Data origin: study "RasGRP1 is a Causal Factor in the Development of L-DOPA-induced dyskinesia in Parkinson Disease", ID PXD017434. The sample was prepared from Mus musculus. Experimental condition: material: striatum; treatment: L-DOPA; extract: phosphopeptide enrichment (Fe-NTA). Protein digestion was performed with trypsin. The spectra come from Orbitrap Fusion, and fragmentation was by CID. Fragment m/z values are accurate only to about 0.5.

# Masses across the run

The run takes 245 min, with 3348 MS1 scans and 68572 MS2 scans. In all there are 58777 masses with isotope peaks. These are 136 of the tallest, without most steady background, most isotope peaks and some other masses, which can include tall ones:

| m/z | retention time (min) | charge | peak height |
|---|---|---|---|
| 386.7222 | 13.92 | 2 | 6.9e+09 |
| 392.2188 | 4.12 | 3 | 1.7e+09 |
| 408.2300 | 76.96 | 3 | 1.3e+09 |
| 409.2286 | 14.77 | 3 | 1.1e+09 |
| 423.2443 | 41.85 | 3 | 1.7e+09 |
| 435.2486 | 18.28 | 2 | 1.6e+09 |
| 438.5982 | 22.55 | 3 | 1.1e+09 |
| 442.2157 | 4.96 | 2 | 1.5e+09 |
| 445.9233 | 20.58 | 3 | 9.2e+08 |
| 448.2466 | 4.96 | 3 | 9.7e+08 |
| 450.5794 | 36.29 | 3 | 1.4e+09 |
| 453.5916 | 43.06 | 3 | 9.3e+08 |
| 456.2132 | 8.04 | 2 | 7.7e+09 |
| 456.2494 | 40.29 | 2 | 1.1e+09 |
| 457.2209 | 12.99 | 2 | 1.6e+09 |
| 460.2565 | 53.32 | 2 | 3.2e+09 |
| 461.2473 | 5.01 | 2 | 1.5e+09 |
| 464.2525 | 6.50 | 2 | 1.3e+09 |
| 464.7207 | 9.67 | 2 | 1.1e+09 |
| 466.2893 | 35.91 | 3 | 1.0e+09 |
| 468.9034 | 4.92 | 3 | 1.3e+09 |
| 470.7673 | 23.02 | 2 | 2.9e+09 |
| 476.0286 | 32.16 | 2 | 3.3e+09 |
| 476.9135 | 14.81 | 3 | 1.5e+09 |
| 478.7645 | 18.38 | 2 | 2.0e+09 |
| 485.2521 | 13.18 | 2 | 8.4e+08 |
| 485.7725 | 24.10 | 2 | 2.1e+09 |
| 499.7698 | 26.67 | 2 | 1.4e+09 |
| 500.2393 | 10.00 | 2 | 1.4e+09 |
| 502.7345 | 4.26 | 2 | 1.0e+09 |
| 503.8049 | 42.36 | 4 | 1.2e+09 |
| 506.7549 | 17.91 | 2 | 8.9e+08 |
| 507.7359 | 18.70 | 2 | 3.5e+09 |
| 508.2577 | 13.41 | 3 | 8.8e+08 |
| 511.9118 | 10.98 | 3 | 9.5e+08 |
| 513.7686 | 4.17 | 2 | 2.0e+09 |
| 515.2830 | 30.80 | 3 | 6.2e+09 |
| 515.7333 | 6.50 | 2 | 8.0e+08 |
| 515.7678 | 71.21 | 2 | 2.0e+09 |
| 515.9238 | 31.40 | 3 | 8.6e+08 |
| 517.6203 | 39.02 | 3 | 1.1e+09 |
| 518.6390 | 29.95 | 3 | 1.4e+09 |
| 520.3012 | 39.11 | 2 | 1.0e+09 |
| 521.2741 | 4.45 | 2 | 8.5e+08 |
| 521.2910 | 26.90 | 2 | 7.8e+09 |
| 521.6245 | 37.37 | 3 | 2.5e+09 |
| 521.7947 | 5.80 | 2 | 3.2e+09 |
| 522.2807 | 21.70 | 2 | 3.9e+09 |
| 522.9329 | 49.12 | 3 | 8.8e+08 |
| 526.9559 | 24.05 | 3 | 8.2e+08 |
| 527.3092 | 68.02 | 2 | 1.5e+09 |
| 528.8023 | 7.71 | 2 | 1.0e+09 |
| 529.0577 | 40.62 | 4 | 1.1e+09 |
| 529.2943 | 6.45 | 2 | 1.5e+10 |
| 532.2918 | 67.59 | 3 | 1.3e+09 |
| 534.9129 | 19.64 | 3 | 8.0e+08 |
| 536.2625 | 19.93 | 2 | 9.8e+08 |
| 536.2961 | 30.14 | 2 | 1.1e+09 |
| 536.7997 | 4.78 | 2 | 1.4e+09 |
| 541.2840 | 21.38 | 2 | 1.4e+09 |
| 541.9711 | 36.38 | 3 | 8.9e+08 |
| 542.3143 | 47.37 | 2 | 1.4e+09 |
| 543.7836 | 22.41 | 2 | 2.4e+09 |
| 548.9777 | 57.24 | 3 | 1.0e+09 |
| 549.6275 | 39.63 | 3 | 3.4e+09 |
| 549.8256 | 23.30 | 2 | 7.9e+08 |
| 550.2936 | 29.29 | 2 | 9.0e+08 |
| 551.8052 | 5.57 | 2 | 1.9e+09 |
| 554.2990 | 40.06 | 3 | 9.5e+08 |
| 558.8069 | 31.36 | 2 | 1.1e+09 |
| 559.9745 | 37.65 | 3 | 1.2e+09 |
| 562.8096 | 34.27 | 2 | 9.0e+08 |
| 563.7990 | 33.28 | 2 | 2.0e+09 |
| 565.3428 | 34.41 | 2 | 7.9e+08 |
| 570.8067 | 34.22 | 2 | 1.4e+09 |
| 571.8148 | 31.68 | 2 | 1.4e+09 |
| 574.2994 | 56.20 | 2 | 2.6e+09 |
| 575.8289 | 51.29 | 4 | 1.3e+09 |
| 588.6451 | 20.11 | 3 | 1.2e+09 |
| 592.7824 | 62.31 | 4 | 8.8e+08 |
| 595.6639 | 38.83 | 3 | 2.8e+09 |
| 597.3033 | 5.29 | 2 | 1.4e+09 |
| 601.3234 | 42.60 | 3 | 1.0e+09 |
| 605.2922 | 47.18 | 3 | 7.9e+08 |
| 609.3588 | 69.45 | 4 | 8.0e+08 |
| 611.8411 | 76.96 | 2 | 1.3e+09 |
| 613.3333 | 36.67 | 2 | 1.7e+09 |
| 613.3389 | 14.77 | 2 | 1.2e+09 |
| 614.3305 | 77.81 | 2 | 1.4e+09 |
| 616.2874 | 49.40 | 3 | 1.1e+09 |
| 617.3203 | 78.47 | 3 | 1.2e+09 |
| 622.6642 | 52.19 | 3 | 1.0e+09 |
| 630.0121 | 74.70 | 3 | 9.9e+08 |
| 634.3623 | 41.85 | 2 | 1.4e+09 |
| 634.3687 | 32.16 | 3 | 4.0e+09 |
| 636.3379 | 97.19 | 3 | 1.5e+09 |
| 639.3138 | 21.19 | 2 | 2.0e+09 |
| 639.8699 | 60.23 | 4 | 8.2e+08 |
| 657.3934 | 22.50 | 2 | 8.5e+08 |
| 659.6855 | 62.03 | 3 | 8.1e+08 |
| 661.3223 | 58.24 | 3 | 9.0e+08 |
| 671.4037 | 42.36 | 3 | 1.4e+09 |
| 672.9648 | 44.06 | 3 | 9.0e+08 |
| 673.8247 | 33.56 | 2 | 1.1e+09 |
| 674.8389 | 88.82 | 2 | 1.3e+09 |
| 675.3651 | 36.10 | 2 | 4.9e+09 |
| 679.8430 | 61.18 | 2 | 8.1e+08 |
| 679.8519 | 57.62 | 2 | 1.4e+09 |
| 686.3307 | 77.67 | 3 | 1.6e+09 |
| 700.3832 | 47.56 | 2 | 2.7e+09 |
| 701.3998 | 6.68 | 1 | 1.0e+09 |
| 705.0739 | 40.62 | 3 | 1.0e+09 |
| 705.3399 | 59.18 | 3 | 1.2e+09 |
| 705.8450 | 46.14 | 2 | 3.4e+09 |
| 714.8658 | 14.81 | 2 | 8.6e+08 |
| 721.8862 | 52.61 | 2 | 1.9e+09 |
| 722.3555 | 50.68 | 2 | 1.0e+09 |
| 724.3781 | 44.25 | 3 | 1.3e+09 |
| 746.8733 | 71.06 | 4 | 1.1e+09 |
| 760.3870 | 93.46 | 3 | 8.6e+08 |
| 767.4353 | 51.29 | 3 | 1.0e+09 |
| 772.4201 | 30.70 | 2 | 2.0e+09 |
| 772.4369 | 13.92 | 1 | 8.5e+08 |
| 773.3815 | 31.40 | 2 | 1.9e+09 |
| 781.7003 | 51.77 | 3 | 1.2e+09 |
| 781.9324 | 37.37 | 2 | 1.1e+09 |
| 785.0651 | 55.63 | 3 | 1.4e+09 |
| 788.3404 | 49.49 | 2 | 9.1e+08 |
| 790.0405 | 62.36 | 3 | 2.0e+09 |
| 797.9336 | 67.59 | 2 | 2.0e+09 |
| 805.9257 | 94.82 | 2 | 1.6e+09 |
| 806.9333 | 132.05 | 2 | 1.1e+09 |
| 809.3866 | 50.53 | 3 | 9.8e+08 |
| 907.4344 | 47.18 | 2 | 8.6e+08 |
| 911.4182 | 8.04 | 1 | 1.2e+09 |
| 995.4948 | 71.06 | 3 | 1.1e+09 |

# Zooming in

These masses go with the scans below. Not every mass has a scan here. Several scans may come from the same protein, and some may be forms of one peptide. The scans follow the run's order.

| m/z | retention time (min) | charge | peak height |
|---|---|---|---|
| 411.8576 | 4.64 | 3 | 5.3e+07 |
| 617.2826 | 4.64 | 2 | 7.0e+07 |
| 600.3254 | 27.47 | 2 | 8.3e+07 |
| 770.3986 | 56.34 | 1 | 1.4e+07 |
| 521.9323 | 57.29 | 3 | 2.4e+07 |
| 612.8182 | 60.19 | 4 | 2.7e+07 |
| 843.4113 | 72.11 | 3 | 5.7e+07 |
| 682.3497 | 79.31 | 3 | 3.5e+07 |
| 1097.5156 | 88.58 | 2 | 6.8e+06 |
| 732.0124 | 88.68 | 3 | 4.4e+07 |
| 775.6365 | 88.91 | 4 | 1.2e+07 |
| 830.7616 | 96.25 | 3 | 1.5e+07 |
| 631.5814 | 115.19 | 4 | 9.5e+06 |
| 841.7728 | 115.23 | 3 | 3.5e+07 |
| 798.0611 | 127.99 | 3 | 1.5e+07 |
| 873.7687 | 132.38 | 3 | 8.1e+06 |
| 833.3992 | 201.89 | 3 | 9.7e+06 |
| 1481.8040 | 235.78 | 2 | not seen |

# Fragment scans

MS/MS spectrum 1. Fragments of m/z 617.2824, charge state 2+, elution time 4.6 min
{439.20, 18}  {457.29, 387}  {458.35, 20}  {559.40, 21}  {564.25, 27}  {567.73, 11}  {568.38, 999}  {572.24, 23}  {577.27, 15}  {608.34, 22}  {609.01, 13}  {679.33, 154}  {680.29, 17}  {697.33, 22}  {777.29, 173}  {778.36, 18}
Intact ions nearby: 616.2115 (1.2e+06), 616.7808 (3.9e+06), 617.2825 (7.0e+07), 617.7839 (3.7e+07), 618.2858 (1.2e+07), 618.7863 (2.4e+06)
Peak annotations: 457.29 -> y5; 572.24 -> y6; 777.29 -> b4; 778.36 -> y8-H3PO4; 564.25 -> b3-H3PO4; 679.33 -> b4-H3PO4; 568.38 -> parent-H3PO4++; 608.34 -> parent-H2O++; 458.35 -> y5 M+1; 680.29 -> b4-H3PO4 M+1
Candidate: (+229.16)-QHS(+79.97)DPGGAR
Est. probability: 90%
Source protein: Voltage-dependent calcium channel beta subunit-associated regulatory protein (Cbarp, Q66L44)

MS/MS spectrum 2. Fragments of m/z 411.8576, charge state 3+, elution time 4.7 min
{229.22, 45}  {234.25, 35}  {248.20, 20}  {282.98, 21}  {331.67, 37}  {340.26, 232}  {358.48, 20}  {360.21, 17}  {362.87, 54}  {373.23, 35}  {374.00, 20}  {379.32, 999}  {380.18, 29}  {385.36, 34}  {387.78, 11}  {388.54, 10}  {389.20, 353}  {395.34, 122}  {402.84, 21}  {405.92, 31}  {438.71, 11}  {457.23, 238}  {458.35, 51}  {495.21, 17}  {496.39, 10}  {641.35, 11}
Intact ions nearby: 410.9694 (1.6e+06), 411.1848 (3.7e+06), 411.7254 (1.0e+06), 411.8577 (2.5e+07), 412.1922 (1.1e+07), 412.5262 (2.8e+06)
Peak annotations: 360.21 -> y4; 457.23 -> y5; 331.67 -> b3++; 389.20 -> b4++; 641.35 -> y7-H3PO4; 282.98 -> b3-H3PO4++; 340.26 -> b4-H3PO4++; 379.32 -> parent-H3PO4+++; 405.92 -> parent-H2O+++; 458.35 -> y5 M+1
Candidate: (+229.16)-QHS(+79.97)DPGGAR
Est. probability: 99%
Source protein: Voltage-dependent calcium channel beta subunit-associated regulatory protein (Cbarp, Q66L44)

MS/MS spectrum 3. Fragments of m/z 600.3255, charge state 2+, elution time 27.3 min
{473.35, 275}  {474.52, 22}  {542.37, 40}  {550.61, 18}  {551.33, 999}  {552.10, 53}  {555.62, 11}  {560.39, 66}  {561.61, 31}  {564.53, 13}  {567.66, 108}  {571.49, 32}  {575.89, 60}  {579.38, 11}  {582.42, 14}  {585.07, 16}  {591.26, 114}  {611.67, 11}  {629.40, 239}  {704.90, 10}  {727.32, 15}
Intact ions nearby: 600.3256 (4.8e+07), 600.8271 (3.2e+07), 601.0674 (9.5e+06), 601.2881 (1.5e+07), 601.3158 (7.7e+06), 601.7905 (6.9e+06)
Peak annotations: 473.35 -> y2; 560.39 -> b4; 629.40 -> b5-H3PO4; 551.33 -> parent-H3PO4++; 591.26 -> parent-H2O++; 474.52 -> y2 M+1
Candidate: (+229.16)-GTTAS(+79.97)PK(+229.16)
Est. probability: 65%
Competing matches: (+229.16)-GTT(+79.97)ASPK(+229.16) [10%]; (+229.16)-GT(+79.97)TASPK(+229.16) [10%]
Localization is not certain.
Source protein: MAP7 domain-containing protein 1 (Map7d1, A2AJI0)

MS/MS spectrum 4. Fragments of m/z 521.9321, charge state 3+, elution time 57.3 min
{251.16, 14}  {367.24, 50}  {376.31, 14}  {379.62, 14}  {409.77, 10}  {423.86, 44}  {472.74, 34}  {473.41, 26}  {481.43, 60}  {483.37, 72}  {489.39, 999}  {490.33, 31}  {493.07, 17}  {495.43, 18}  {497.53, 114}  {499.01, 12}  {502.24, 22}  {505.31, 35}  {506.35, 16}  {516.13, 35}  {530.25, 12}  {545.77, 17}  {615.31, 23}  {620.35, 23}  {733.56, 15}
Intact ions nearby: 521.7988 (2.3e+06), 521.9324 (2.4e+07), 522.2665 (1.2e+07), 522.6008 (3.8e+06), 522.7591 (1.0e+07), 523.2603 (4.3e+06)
Peak annotations: 505.31 -> y2; 620.35 -> y3; 472.74 -> b5++; 423.86 -> b5-H3PO4++; 481.43 -> b6-H3PO4++; 489.39 -> parent-H3PO4+++; 516.13 -> parent-H2O+++
Candidate: (+229.16)-RDYS(+79.97)IDEK(+229.16)
Est. probability: 98%
Source protein: Voltage-dependent calcium channel beta subunit-associated regulatory protein (Cbarp, Q66L44)

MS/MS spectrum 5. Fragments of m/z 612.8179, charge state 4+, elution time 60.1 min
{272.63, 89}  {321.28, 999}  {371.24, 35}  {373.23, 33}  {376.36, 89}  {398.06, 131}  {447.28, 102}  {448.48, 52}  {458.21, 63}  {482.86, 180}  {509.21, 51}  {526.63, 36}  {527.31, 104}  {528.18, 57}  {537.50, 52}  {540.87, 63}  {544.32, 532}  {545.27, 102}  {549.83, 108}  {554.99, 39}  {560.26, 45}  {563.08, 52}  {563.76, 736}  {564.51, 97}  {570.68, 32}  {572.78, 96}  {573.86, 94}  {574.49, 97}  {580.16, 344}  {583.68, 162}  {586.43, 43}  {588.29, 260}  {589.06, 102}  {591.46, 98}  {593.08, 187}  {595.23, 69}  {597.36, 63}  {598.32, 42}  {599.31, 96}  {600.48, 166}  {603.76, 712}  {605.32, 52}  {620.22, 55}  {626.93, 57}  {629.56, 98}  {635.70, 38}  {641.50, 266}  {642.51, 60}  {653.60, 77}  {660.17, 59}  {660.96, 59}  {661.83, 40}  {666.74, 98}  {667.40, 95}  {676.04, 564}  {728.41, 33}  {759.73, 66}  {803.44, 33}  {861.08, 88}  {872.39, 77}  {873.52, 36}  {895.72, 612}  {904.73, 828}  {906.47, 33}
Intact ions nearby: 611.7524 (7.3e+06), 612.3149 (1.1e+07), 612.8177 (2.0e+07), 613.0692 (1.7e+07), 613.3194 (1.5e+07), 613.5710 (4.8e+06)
Peak annotations: 376.36 -> y1; 447.28 -> y2; 544.32 -> y3; 272.63 -> y3++; 641.50 -> y4; 321.28 -> y4++; 728.41 -> y5; 549.83 -> y9++; 599.31 -> y10++; 560.26 -> b3; 676.04 -> b10++; 803.44 -> b13++; 861.08 -> b14++; 904.73 -> b15++; 588.29 -> parent-H3PO4++++; 545.27 -> y3 M+1; 642.51 -> y4 M+1
Candidate: (+229.16)-RSSQPS(+79.97)PTTVPASDSPPAK(+229.16)
Est. probability: 35%
Competing matches: (+229.16)-RSSQPSPT(+79.97)TVPASDSPPAK(+229.16) [30%]; (+229.16)-RSSQPSPTT(+79.97)VPASDSPPAK(+229.16) [25%]
Localization is not certain.
Source protein: MAP7 domain-containing protein 1 (Map7d1, A2AJI0)

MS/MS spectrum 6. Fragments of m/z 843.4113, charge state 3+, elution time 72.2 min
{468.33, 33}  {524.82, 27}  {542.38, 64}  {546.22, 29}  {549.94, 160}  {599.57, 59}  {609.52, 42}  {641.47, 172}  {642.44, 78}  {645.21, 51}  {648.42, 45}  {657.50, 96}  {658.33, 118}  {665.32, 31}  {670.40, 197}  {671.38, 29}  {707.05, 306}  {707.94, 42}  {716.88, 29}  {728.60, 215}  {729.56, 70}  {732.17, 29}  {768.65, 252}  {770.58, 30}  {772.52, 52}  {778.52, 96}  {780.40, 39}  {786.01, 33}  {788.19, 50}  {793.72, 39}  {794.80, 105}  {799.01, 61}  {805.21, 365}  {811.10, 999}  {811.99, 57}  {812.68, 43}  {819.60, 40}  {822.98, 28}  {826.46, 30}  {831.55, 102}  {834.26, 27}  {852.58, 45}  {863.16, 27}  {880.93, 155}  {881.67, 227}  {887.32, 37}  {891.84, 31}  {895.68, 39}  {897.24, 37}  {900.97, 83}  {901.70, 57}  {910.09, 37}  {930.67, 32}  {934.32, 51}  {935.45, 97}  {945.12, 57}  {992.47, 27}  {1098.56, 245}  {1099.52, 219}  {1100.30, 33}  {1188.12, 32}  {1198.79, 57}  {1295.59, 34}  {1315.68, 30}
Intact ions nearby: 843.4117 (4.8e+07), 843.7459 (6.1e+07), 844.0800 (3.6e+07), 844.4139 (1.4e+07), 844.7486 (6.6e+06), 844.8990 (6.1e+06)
Peak annotations: 641.47 -> y4; 728.60 -> y5; 930.67 -> y7; 1098.56 -> y9; 549.94 -> y9++; 599.57 -> y10++; 900.97 -> b14++; 826.46 -> y6-NH3; 542.38 -> b3-H2O; 670.40 -> b4-H2O; 657.50 -> b9-H2O++; 707.05 -> b10-H2O++; 794.80 -> b13-H3PO4++; 895.68 -> b15-H3PO4++; 992.47 -> b17-H3PO4++; 935.45 -> b6-NH3 or b15-H2O++; 811.10 -> parent-H3PO4+++; 642.44 -> y4 M+1; 729.56 -> y5 M+1
Candidate: (+229.16)-RSSQPS(+79.97)PTT(+79.97)VPASDSPPAK(+229.16)
Est. probability: 25%
Competing matches: (+229.16)-RSSQPS(+79.97)PT(+79.97)TVPASDSPPAK(+229.16) [20%]; (+229.16)-RS(+79.97)SQPS(+79.97)PTTVPASDSPPAK(+229.16) [20%]; (+229.16)-RSS(+79.97)QPS(+79.97)PTTVPASDSPPAK(+229.16) [20%]
Localization is not certain.
Source protein: MAP7 domain-containing protein 1 (Map7d1, A2AJI0), if the peptide is right

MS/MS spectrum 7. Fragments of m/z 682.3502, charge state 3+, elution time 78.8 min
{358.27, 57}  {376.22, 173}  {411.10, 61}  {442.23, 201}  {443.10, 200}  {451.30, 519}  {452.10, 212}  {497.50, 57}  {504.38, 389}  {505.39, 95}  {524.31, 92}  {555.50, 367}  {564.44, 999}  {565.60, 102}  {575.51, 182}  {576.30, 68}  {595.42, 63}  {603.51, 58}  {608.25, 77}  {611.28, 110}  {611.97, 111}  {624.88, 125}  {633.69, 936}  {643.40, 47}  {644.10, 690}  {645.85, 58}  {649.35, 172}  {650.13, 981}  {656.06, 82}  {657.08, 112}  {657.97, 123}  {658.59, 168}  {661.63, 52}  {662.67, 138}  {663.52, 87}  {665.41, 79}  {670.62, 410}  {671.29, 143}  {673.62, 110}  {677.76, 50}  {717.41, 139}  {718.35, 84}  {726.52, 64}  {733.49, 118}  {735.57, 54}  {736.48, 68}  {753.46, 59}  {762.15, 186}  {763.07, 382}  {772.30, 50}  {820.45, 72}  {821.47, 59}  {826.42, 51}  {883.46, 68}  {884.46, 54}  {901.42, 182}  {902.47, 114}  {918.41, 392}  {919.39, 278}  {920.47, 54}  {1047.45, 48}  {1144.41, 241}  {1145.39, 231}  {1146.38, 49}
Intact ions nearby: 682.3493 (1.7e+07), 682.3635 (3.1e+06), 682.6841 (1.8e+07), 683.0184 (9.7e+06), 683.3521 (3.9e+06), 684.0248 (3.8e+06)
Peak annotations: 376.22 -> y1; 504.38 -> y2; 575.51 -> y3; 733.49 -> y5; 901.42 -> y7; 451.30 -> y7++; 564.44 -> y9++; 595.42 -> b3; 918.41 -> b6; 1144.41 -> b8; 657.08 -> b10++; 883.46 -> y7-H2O; 442.23 -> y7-H2O++; 820.45 -> b6-H3PO4; 826.42 -> b14-H2O++; 650.13 -> parent-H3PO4+++; 505.39 -> y2 M+1; 902.47 -> y7 M+1; 919.39 -> b6 M+1
Candidate: (+229.16)-TPS(+79.97)PPEPEPAGTAQK(+229.16)
Est. probability: 85%
Competing matches: (+229.16)-T(+79.97)PSPPEPEPAGTAQK(+229.16) [15%]
Localization is not certain.
Source protein: Breast carcinoma-amplified sequence 1 homolog (Bcas1, Q80YN3)

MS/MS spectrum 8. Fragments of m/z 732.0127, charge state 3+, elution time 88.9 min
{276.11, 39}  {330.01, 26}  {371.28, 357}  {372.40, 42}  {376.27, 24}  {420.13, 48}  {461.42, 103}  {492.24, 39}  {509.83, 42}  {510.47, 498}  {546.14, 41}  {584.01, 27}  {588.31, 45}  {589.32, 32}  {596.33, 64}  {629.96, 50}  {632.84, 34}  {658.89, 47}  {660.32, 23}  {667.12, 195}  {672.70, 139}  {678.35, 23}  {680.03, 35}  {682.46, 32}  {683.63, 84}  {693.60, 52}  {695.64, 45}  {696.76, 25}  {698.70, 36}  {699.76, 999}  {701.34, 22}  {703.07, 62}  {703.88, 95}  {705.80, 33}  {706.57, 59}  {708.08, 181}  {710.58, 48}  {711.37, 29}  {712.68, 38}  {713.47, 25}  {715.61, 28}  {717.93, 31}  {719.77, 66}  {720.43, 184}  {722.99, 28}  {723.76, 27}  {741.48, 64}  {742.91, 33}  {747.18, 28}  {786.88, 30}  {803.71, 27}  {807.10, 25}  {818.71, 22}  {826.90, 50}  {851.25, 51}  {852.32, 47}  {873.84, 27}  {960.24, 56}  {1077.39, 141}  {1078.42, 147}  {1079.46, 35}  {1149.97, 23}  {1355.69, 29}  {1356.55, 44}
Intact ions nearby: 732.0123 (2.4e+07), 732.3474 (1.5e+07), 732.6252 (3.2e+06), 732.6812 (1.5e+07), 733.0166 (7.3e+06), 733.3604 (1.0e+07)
Peak annotations: 276.11 -> y2; 492.24 -> y4; 851.25 -> y7; 1077.39 -> y9; 678.35 -> y11++; 672.70 -> b7++; 719.77 -> y12-H3PO4++; 741.48 -> b3-H3PO4; 371.28 -> b3-H3PO4++; 510.47 -> b5-H3PO4++; 699.76 -> parent-H3PO4+++
Candidate: (+229.16)-AK(+229.16)T(+79.97)PT(+79.97)PEPFDSETR
Est. probability: 99%
Source protein: Nuclear receptor-binding protein 2 (Nrbp2, Q91V36)

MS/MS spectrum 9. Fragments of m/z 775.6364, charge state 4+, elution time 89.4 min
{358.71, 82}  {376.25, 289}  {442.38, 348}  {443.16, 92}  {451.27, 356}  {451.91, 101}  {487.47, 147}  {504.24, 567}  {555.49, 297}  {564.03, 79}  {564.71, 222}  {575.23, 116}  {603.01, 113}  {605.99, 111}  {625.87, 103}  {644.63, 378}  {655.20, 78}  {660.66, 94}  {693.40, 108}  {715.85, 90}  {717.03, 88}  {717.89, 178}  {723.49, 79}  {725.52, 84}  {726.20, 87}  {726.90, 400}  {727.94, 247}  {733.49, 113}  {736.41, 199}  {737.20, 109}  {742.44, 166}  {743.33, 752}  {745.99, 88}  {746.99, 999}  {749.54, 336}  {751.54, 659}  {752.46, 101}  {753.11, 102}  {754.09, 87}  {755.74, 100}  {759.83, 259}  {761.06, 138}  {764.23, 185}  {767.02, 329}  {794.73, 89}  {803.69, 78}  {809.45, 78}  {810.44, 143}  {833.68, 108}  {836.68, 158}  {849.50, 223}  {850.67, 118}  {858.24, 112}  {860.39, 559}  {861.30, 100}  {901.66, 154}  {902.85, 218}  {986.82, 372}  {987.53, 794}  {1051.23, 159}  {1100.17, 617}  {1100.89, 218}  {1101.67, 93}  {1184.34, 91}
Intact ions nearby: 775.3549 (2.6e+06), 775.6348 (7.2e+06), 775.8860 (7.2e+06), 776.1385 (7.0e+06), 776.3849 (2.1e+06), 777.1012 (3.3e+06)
Peak annotations: 376.25 -> y1; 504.24 -> y2; 575.23 -> y3; 733.49 -> y5; 901.66 -> y7; 451.27 -> y7++; 726.20 -> y12++; 858.24 -> y14++; 603.01 -> b7++; 1100.17 -> b15++; 1184.34 -> b17++; 644.63 -> b8-H3PO4++; 1051.23 -> b15-H3PO4++; 986.82 -> b13++ or b14-H3PO4++; 751.54 -> parent-H3PO4++++
Candidate: (+229.16)-TSNSVEK(+229.16)T(+79.97)PS(+79.97)PPEPEPAGTAQK(+229.16)
Est. probability: 45%
Competing matches: (+229.16)-TSNS(+79.97)VEK(+229.16)TPS(+79.97)PPEPEPAGTAQK(+229.16) [25%]; (+229.16)-TS(+79.97)NSVEK(+229.16)TPS(+79.97)PPEPEPAGTAQK(+229.16) [20%]
Localization is not certain.
Source protein: Breast carcinoma-amplified sequence 1 homolog (Bcas1, Q80YN3)

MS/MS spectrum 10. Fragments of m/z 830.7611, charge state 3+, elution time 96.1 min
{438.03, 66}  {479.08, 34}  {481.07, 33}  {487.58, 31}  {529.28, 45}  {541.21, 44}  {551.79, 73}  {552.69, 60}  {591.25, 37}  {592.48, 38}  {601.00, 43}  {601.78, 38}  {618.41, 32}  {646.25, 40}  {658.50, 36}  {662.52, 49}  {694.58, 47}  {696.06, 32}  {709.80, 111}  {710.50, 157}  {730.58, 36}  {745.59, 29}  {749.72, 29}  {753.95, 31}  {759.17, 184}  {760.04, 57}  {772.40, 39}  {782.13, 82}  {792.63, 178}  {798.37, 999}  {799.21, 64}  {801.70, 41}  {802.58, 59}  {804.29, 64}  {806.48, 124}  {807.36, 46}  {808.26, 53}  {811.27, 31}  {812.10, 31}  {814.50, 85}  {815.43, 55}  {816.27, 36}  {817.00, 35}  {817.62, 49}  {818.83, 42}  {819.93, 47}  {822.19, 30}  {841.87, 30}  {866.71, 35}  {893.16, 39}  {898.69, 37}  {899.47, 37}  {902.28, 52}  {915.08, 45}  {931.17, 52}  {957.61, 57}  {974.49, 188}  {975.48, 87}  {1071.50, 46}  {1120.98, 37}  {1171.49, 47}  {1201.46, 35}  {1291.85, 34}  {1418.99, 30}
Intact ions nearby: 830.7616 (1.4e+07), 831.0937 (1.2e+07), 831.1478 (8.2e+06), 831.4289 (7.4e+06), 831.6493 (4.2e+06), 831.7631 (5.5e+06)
Peak annotations: 591.25 -> y3; 662.52 -> y4; 974.49 -> y7; 759.17 -> b9++; 915.08 -> b12++; 709.80 -> b9-H3PO4++; 798.37 -> parent-H3PO4+++; 975.48 -> y7 M+1
Candidate: (+229.16)-K(+229.16)SMS(+79.97)LDMGQPSQANTK(+229.16)
Est. probability: 60%
Competing matches: (+229.16)-K(+229.16)S(+79.97)MSLDMGQPSQANTK(+229.16) [35%]
Localization is not certain.
Source protein: Neurofibromin (Nf1, Q04690)

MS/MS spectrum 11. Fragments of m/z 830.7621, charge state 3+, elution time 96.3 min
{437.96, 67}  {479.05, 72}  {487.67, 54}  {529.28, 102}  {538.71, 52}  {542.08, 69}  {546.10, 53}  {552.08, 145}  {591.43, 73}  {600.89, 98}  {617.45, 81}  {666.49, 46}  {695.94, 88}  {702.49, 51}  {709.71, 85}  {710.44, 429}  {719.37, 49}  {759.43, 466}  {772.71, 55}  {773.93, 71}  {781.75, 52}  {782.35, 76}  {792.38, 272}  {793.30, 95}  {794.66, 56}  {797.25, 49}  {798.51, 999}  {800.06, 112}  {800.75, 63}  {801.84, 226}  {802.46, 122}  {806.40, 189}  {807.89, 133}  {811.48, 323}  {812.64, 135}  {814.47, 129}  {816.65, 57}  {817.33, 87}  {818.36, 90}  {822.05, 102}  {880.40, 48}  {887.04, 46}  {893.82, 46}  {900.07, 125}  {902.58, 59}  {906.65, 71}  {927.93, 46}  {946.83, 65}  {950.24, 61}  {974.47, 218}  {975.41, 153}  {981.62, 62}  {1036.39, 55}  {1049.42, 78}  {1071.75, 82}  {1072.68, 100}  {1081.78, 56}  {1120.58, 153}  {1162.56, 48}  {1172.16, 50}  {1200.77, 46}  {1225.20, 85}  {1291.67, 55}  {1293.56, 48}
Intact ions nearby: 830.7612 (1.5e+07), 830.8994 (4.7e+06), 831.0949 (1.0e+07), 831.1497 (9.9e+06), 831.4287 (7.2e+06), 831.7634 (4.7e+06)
Peak annotations: 591.43 -> y3; 974.47 -> y7; 1200.77 -> b6; 600.89 -> b6++; 666.49 -> b7++; 807.89 -> b10++; 794.66 -> y13-H3PO4++; 900.07 -> y14-H2O++; 437.96 -> b4-H3PO4++; 617.45 -> b7-H3PO4++; 801.84 -> b11-H3PO4++; 552.08 -> y8++ or b6-H3PO4++; 798.51 -> parent-H3PO4+++; 975.41 -> y7 M+1
Candidate: (+229.16)-K(+229.16)SMS(+79.97)LDMGQPSQANTK(+229.16)
Est. probability: 65%
Competing matches: (+229.16)-K(+229.16)S(+79.97)MSLDMGQPSQANTK(+229.16) [30%]
Localization is not certain.
Source protein: Neurofibromin (Nf1, Q04690)

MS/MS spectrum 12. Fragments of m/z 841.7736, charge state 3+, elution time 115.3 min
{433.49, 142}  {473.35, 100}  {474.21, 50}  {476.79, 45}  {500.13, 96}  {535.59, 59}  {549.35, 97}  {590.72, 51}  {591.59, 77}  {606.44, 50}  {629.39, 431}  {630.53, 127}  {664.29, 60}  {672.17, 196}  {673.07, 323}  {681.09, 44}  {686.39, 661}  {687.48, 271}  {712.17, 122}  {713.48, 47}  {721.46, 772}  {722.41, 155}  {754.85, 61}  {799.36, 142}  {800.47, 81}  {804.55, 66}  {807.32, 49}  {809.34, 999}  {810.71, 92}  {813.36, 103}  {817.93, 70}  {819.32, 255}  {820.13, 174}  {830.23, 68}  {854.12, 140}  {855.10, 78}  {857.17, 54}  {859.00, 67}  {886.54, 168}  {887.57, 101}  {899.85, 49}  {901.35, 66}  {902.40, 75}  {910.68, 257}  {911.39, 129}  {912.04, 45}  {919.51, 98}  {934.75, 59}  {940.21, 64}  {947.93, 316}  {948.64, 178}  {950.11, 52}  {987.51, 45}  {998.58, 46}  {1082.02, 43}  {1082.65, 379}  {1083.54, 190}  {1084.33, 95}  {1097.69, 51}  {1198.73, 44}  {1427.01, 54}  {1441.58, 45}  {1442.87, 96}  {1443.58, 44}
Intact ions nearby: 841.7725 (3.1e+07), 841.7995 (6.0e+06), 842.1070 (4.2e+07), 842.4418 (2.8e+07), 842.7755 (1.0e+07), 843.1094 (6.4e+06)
Peak annotations: 629.39 -> y4; 686.39 -> y5; 886.54 -> y7; 1082.65 -> y9; 549.35 -> b7++; 1441.58 -> b10; 721.46 -> b10++; 819.32 -> b12++; 919.51 -> b14++; 947.93 -> b15++; 672.17 -> b10-H3PO4++; 987.51 -> b16-H2O++; 799.36 -> b4 or y6; 854.12 -> y15-H2O++ or b13-H2O++; 809.34 -> parent-H3PO4+++; 630.53 -> y4 M+1; 687.48 -> y5 M+1; 887.57 -> y7 M+1; 1083.54 -> y9 M+1
Candidate: (+229.16)-RMS(+79.97)DAQVQTDPVSIGPVGK(+229.16)
Est. probability: 55%
Competing matches: (+229.16)-RMSDAQVQT(+79.97)DPVSIGPVGK(+229.16) [40%]
Localization is not certain.
Source protein: Breast carcinoma-amplified sequence 1 homolog (Bcas1, Q80YN3)

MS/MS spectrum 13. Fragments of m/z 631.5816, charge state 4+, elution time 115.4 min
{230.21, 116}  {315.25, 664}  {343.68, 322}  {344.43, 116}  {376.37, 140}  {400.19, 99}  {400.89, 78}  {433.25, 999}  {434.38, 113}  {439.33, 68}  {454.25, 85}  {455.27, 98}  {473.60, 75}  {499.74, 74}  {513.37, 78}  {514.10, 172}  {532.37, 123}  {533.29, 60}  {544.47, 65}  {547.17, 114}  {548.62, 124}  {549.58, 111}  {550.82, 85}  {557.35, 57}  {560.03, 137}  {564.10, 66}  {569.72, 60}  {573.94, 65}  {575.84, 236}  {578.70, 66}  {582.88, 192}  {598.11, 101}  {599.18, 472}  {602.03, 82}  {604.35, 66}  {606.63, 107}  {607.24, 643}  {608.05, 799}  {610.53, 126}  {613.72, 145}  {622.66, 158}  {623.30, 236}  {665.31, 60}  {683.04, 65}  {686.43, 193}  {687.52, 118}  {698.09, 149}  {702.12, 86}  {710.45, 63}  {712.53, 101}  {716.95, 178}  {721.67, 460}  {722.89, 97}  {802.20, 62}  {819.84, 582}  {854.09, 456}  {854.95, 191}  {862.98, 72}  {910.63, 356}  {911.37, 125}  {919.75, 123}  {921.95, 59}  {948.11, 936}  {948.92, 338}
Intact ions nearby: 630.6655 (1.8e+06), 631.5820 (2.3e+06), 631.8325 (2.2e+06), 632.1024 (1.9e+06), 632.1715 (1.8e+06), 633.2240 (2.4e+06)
Peak annotations: 376.37 -> y1; 433.25 -> y2; 532.37 -> y3; 315.25 -> y4++; 686.43 -> y5; 343.68 -> y5++; 604.35 -> b3; 862.98 -> b13++; 919.75 -> b14++; 948.11 -> b15++; 910.63 -> b14-H2O++; 854.09 -> y15-H3PO4++ or b13-H2O++; 607.24 -> parent-H3PO4++++; 434.38 -> y2 M+1
Candidate: (+229.16)-RMSDAQVQTDPVS(+79.97)IGPVGK(+229.16)
Est. probability: 50%
Competing matches: (+229.16)-RMSDAQVQT(+79.97)DPVSIGPVGK(+229.16) [30%]; (+229.16)-RMS(+79.97)DAQVQTDPVSIGPVGK(+229.16) [20%]
Localization is not certain.
Source protein: Breast carcinoma-amplified sequence 1 homolog (Bcas1, Q80YN3)

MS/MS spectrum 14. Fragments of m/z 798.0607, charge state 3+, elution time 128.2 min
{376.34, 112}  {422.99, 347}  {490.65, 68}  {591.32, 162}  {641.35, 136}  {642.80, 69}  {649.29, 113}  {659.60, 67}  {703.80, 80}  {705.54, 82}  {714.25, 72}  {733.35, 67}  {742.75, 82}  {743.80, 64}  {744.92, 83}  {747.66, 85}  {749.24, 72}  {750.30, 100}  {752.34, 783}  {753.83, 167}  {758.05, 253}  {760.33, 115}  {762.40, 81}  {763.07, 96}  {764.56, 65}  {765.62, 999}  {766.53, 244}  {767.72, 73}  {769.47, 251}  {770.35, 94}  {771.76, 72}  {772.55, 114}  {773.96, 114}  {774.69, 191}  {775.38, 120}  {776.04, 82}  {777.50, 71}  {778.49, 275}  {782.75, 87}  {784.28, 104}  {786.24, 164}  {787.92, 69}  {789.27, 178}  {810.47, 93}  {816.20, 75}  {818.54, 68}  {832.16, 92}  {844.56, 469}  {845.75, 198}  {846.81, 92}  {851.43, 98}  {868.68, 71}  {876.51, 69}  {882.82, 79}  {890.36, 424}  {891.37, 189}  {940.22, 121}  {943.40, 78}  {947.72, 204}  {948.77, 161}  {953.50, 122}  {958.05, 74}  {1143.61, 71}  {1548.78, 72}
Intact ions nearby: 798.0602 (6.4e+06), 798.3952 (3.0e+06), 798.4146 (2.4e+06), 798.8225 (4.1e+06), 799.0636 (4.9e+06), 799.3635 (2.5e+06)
Peak annotations: 376.34 -> y1; 747.66 -> y4; 844.56 -> y5; 422.99 -> y5++; 703.80 -> y10++; 752.34 -> y11++; 816.20 -> y12++; 762.40 -> b5; 890.36 -> b6; 1548.78 -> b12; 943.40 -> b15-H2O++; 774.69 -> b13-H3PO4++ or b12++; 765.62 -> parent-H3PO4+++; 845.75 -> y5 M+1; 891.37 -> b6 M+1
Candidate: (+229.16)-ESSDNQPPS(+79.97)PSLPEELK(+229.16)
Est. probability: 45%
Competing matches: (+229.16)-ESSDNQPPSPS(+79.97)LPEELK(+229.16) [5%]
Localization is not certain.
Source protein: Capping protein-inhibiting regulator of actin dynamics (Cracd, Q5PR69), if the peptide is right

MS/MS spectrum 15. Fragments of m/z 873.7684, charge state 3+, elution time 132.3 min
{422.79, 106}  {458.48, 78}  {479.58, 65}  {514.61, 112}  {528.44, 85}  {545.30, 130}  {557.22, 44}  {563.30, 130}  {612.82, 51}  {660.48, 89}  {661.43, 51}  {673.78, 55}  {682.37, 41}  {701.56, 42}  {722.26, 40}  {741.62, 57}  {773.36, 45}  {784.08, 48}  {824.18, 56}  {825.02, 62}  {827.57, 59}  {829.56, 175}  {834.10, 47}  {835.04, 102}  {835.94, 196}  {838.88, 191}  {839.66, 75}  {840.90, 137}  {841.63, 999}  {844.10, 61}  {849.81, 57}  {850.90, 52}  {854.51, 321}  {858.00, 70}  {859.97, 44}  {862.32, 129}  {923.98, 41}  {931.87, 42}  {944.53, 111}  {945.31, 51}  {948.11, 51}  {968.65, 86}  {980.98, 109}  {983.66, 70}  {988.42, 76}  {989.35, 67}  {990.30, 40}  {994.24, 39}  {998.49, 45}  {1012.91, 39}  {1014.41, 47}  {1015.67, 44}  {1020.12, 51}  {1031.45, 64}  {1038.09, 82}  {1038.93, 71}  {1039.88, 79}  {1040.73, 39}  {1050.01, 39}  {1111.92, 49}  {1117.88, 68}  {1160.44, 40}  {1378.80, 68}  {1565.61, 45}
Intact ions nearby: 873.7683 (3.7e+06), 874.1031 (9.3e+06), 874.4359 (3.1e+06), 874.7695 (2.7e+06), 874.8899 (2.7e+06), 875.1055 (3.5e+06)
Peak annotations: 458.48 -> y4; 545.30 -> y5; 660.48 -> y6; 773.36 -> y7; 944.53 -> y9; 1378.80 -> y13; 988.42 -> y18++; 838.88 -> b11++; 923.98 -> b13++; 980.98 -> b14++; 1038.09 -> b15++; 422.79 -> b4-H3PO4++; 479.58 -> b5-H3PO4++; 829.56 -> b11-H2O++; 931.87 -> b14-H3PO4++; 661.43 -> y6 M+1
Candidate: (+229.16)-K(+229.16)GS(+79.97)MISVMSSEGNIDSPVSR
Est. probability: 50%
Competing matches: (+229.16)-K(+229.16)GSMISVMS(+79.97)SEGNIDSPVSR [30%]; (+229.16)-K(+229.16)GSMIS(+79.97)VMSSEGNIDSPVSR [10%]; (+229.16)-K(+229.16)GSMISVMSS(+79.97)EGNIDSPVSR [5%]
Localization is not certain.
Source protein: Neurofibromin (Nf1, Q04690)

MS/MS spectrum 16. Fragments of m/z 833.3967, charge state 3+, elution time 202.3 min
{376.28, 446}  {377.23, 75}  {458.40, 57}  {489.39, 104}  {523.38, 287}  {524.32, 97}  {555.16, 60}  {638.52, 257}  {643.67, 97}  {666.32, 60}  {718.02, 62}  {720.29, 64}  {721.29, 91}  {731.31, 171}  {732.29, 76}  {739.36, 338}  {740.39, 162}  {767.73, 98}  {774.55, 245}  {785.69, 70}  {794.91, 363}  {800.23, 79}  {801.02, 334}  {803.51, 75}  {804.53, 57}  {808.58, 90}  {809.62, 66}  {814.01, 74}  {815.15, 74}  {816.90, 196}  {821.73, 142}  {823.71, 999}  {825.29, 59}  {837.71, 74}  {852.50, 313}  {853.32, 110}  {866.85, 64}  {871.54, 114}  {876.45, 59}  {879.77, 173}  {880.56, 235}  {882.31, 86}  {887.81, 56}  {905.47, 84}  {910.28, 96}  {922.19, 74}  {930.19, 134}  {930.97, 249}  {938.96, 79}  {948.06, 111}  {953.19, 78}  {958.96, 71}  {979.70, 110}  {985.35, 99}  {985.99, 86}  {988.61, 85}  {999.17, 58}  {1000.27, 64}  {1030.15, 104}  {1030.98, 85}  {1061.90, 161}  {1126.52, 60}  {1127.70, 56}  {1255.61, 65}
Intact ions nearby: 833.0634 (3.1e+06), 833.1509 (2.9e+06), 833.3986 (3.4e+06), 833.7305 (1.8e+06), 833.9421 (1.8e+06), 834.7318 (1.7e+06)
Peak annotations: 376.28 -> y1; 523.38 -> y2; 638.52 -> y3; 739.36 -> y4; 852.50 -> y5; 458.40 -> b2; 910.28 -> b6; 1126.52 -> b8; 1255.61 -> b9; 823.71 -> b12++; 879.77 -> b13++; 643.67 -> b10-H3PO4++; 774.55 -> b12-H3PO4++; 938.96 -> b15-H3PO4++; 377.23 -> y1 M+1; 524.32 -> y2 M+1; 740.39 -> y4 M+1; 853.32 -> y5 M+1
Candidate: (+229.16)-EVS(+79.97)ADVSEEENFLTDFK(+229.16) picked at isotope +1
Est. probability: 90%
Source protein: Receptor-type tyrosine-protein phosphatase zeta (Ptprz1, B9EKR1)

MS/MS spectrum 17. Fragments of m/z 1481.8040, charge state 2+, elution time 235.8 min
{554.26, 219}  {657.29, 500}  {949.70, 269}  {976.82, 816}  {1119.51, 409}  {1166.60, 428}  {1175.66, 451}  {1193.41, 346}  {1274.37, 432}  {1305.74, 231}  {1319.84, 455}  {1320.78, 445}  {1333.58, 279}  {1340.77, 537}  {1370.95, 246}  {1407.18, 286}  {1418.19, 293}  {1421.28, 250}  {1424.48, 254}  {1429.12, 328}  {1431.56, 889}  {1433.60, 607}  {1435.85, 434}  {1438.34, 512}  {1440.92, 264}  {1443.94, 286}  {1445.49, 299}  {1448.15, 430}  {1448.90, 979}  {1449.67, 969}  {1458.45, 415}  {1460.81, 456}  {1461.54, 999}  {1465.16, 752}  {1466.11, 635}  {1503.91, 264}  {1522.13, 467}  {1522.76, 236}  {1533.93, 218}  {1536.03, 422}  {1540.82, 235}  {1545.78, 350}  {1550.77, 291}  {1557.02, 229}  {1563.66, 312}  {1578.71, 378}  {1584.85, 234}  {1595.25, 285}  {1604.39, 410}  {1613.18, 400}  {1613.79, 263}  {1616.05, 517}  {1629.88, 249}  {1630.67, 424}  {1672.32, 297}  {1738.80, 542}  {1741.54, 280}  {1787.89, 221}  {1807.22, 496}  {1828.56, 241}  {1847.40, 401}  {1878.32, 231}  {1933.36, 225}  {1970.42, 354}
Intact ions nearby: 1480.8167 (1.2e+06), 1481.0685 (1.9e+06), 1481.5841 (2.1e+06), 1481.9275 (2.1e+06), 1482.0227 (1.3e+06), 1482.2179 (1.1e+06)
Peak annotations: no ion series assigned
Candidate: unidentified

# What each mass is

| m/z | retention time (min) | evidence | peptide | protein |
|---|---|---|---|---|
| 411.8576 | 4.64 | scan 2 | (+229.16)-QHS(+79.97)DPGGAR | Cbarp |
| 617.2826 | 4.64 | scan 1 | (+229.16)-QHS(+79.97)DPGGAR | Cbarp |
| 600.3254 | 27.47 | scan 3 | (+229.16)-GTTAS(+79.97)PK(+229.16) (site uncertain) | Map7d1 |
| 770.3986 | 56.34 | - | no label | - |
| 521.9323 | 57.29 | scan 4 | (+229.16)-RDYS(+79.97)IDEK(+229.16) | Cbarp |
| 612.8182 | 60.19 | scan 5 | (+229.16)-RSSQPS(+79.97)PTTVPASDSPPAK(+229.16) (site uncertain) | Map7d1 |
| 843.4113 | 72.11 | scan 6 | (+229.16)-RSSQPS(+79.97)PTT(+79.97)VPASDSPPAK(+229.16) (only a guess) | Map7d1, if the peptide is right |
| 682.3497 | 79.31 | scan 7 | (+229.16)-TPS(+79.97)PPEPEPAGTAQK(+229.16) (site uncertain) | Bcas1 |
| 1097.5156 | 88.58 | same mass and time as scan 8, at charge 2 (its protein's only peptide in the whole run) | (+229.16)-AK(+229.16)T(+79.97)PT(+79.97)PEPFDSETR | Nrbp2 (rests on one peptide) |
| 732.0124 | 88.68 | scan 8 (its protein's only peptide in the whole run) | (+229.16)-AK(+229.16)T(+79.97)PT(+79.97)PEPFDSETR | Nrbp2 (rests on one peptide) |
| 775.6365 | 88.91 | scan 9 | (+229.16)-TSNSVEK(+229.16)T(+79.97)PS(+79.97)PPEPEPAGTAQK(+229.16) (site uncertain) | Bcas1 |
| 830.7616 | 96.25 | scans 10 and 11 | (+229.16)-K(+229.16)SMS(+79.97)LDMGQPSQANTK(+229.16) (site uncertain) | Nf1 |
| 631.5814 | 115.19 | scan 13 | (+229.16)-RMSDAQVQTDPVS(+79.97)IGPVGK(+229.16) (site uncertain) | Bcas1 |
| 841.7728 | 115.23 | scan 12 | (+229.16)-RMS(+79.97)DAQVQTDPVSIGPVGK(+229.16) (site uncertain) | Bcas1 |
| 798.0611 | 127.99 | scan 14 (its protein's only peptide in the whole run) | (+229.16)-ESSDNQPPS(+79.97)PSLPEELK(+229.16) (only a guess) | Cracd, if the peptide is right (rests on one peptide) |
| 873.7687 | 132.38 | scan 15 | (+229.16)-K(+229.16)GS(+79.97)MISVMSSEGNIDSPVSR (site uncertain) | Nf1 |
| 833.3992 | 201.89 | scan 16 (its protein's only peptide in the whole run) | (+229.16)-EVS(+79.97)ADVSEEENFLTDFK(+229.16) picked at isotope +1 | Ptprz1 (rests on one peptide) |
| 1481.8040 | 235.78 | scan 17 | no label | - |

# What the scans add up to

- Scans 1, 2 and 4: 2 peptides of Voltage-dependent calcium channel beta subunit-associated regulatory protein (Cbarp, Q66L44). These scans cover residues 534-541 and 582-590 of its 698 residues.
- Scans 3 and 5: 2 peptides of MAP7 domain-containing protein 1 (Map7d1, A2AJI0). These scans cover residues 113-131 and 499-505 of its 846 residues. Scan 6 may belong here too.
- Scans 7, 9, 12 and 13: 3 peptides of Breast carcinoma-amplified sequence 1 homolog (Bcas1, Q80YN3). These scans cover residues 516-537 and 613-631 of its 633 residues.
- Scans 10, 11 and 15: 2 peptides of Neurofibromin (Nf1, Q04690). These scans cover residues 876-895 and 2522-2537 of its 2841 residues.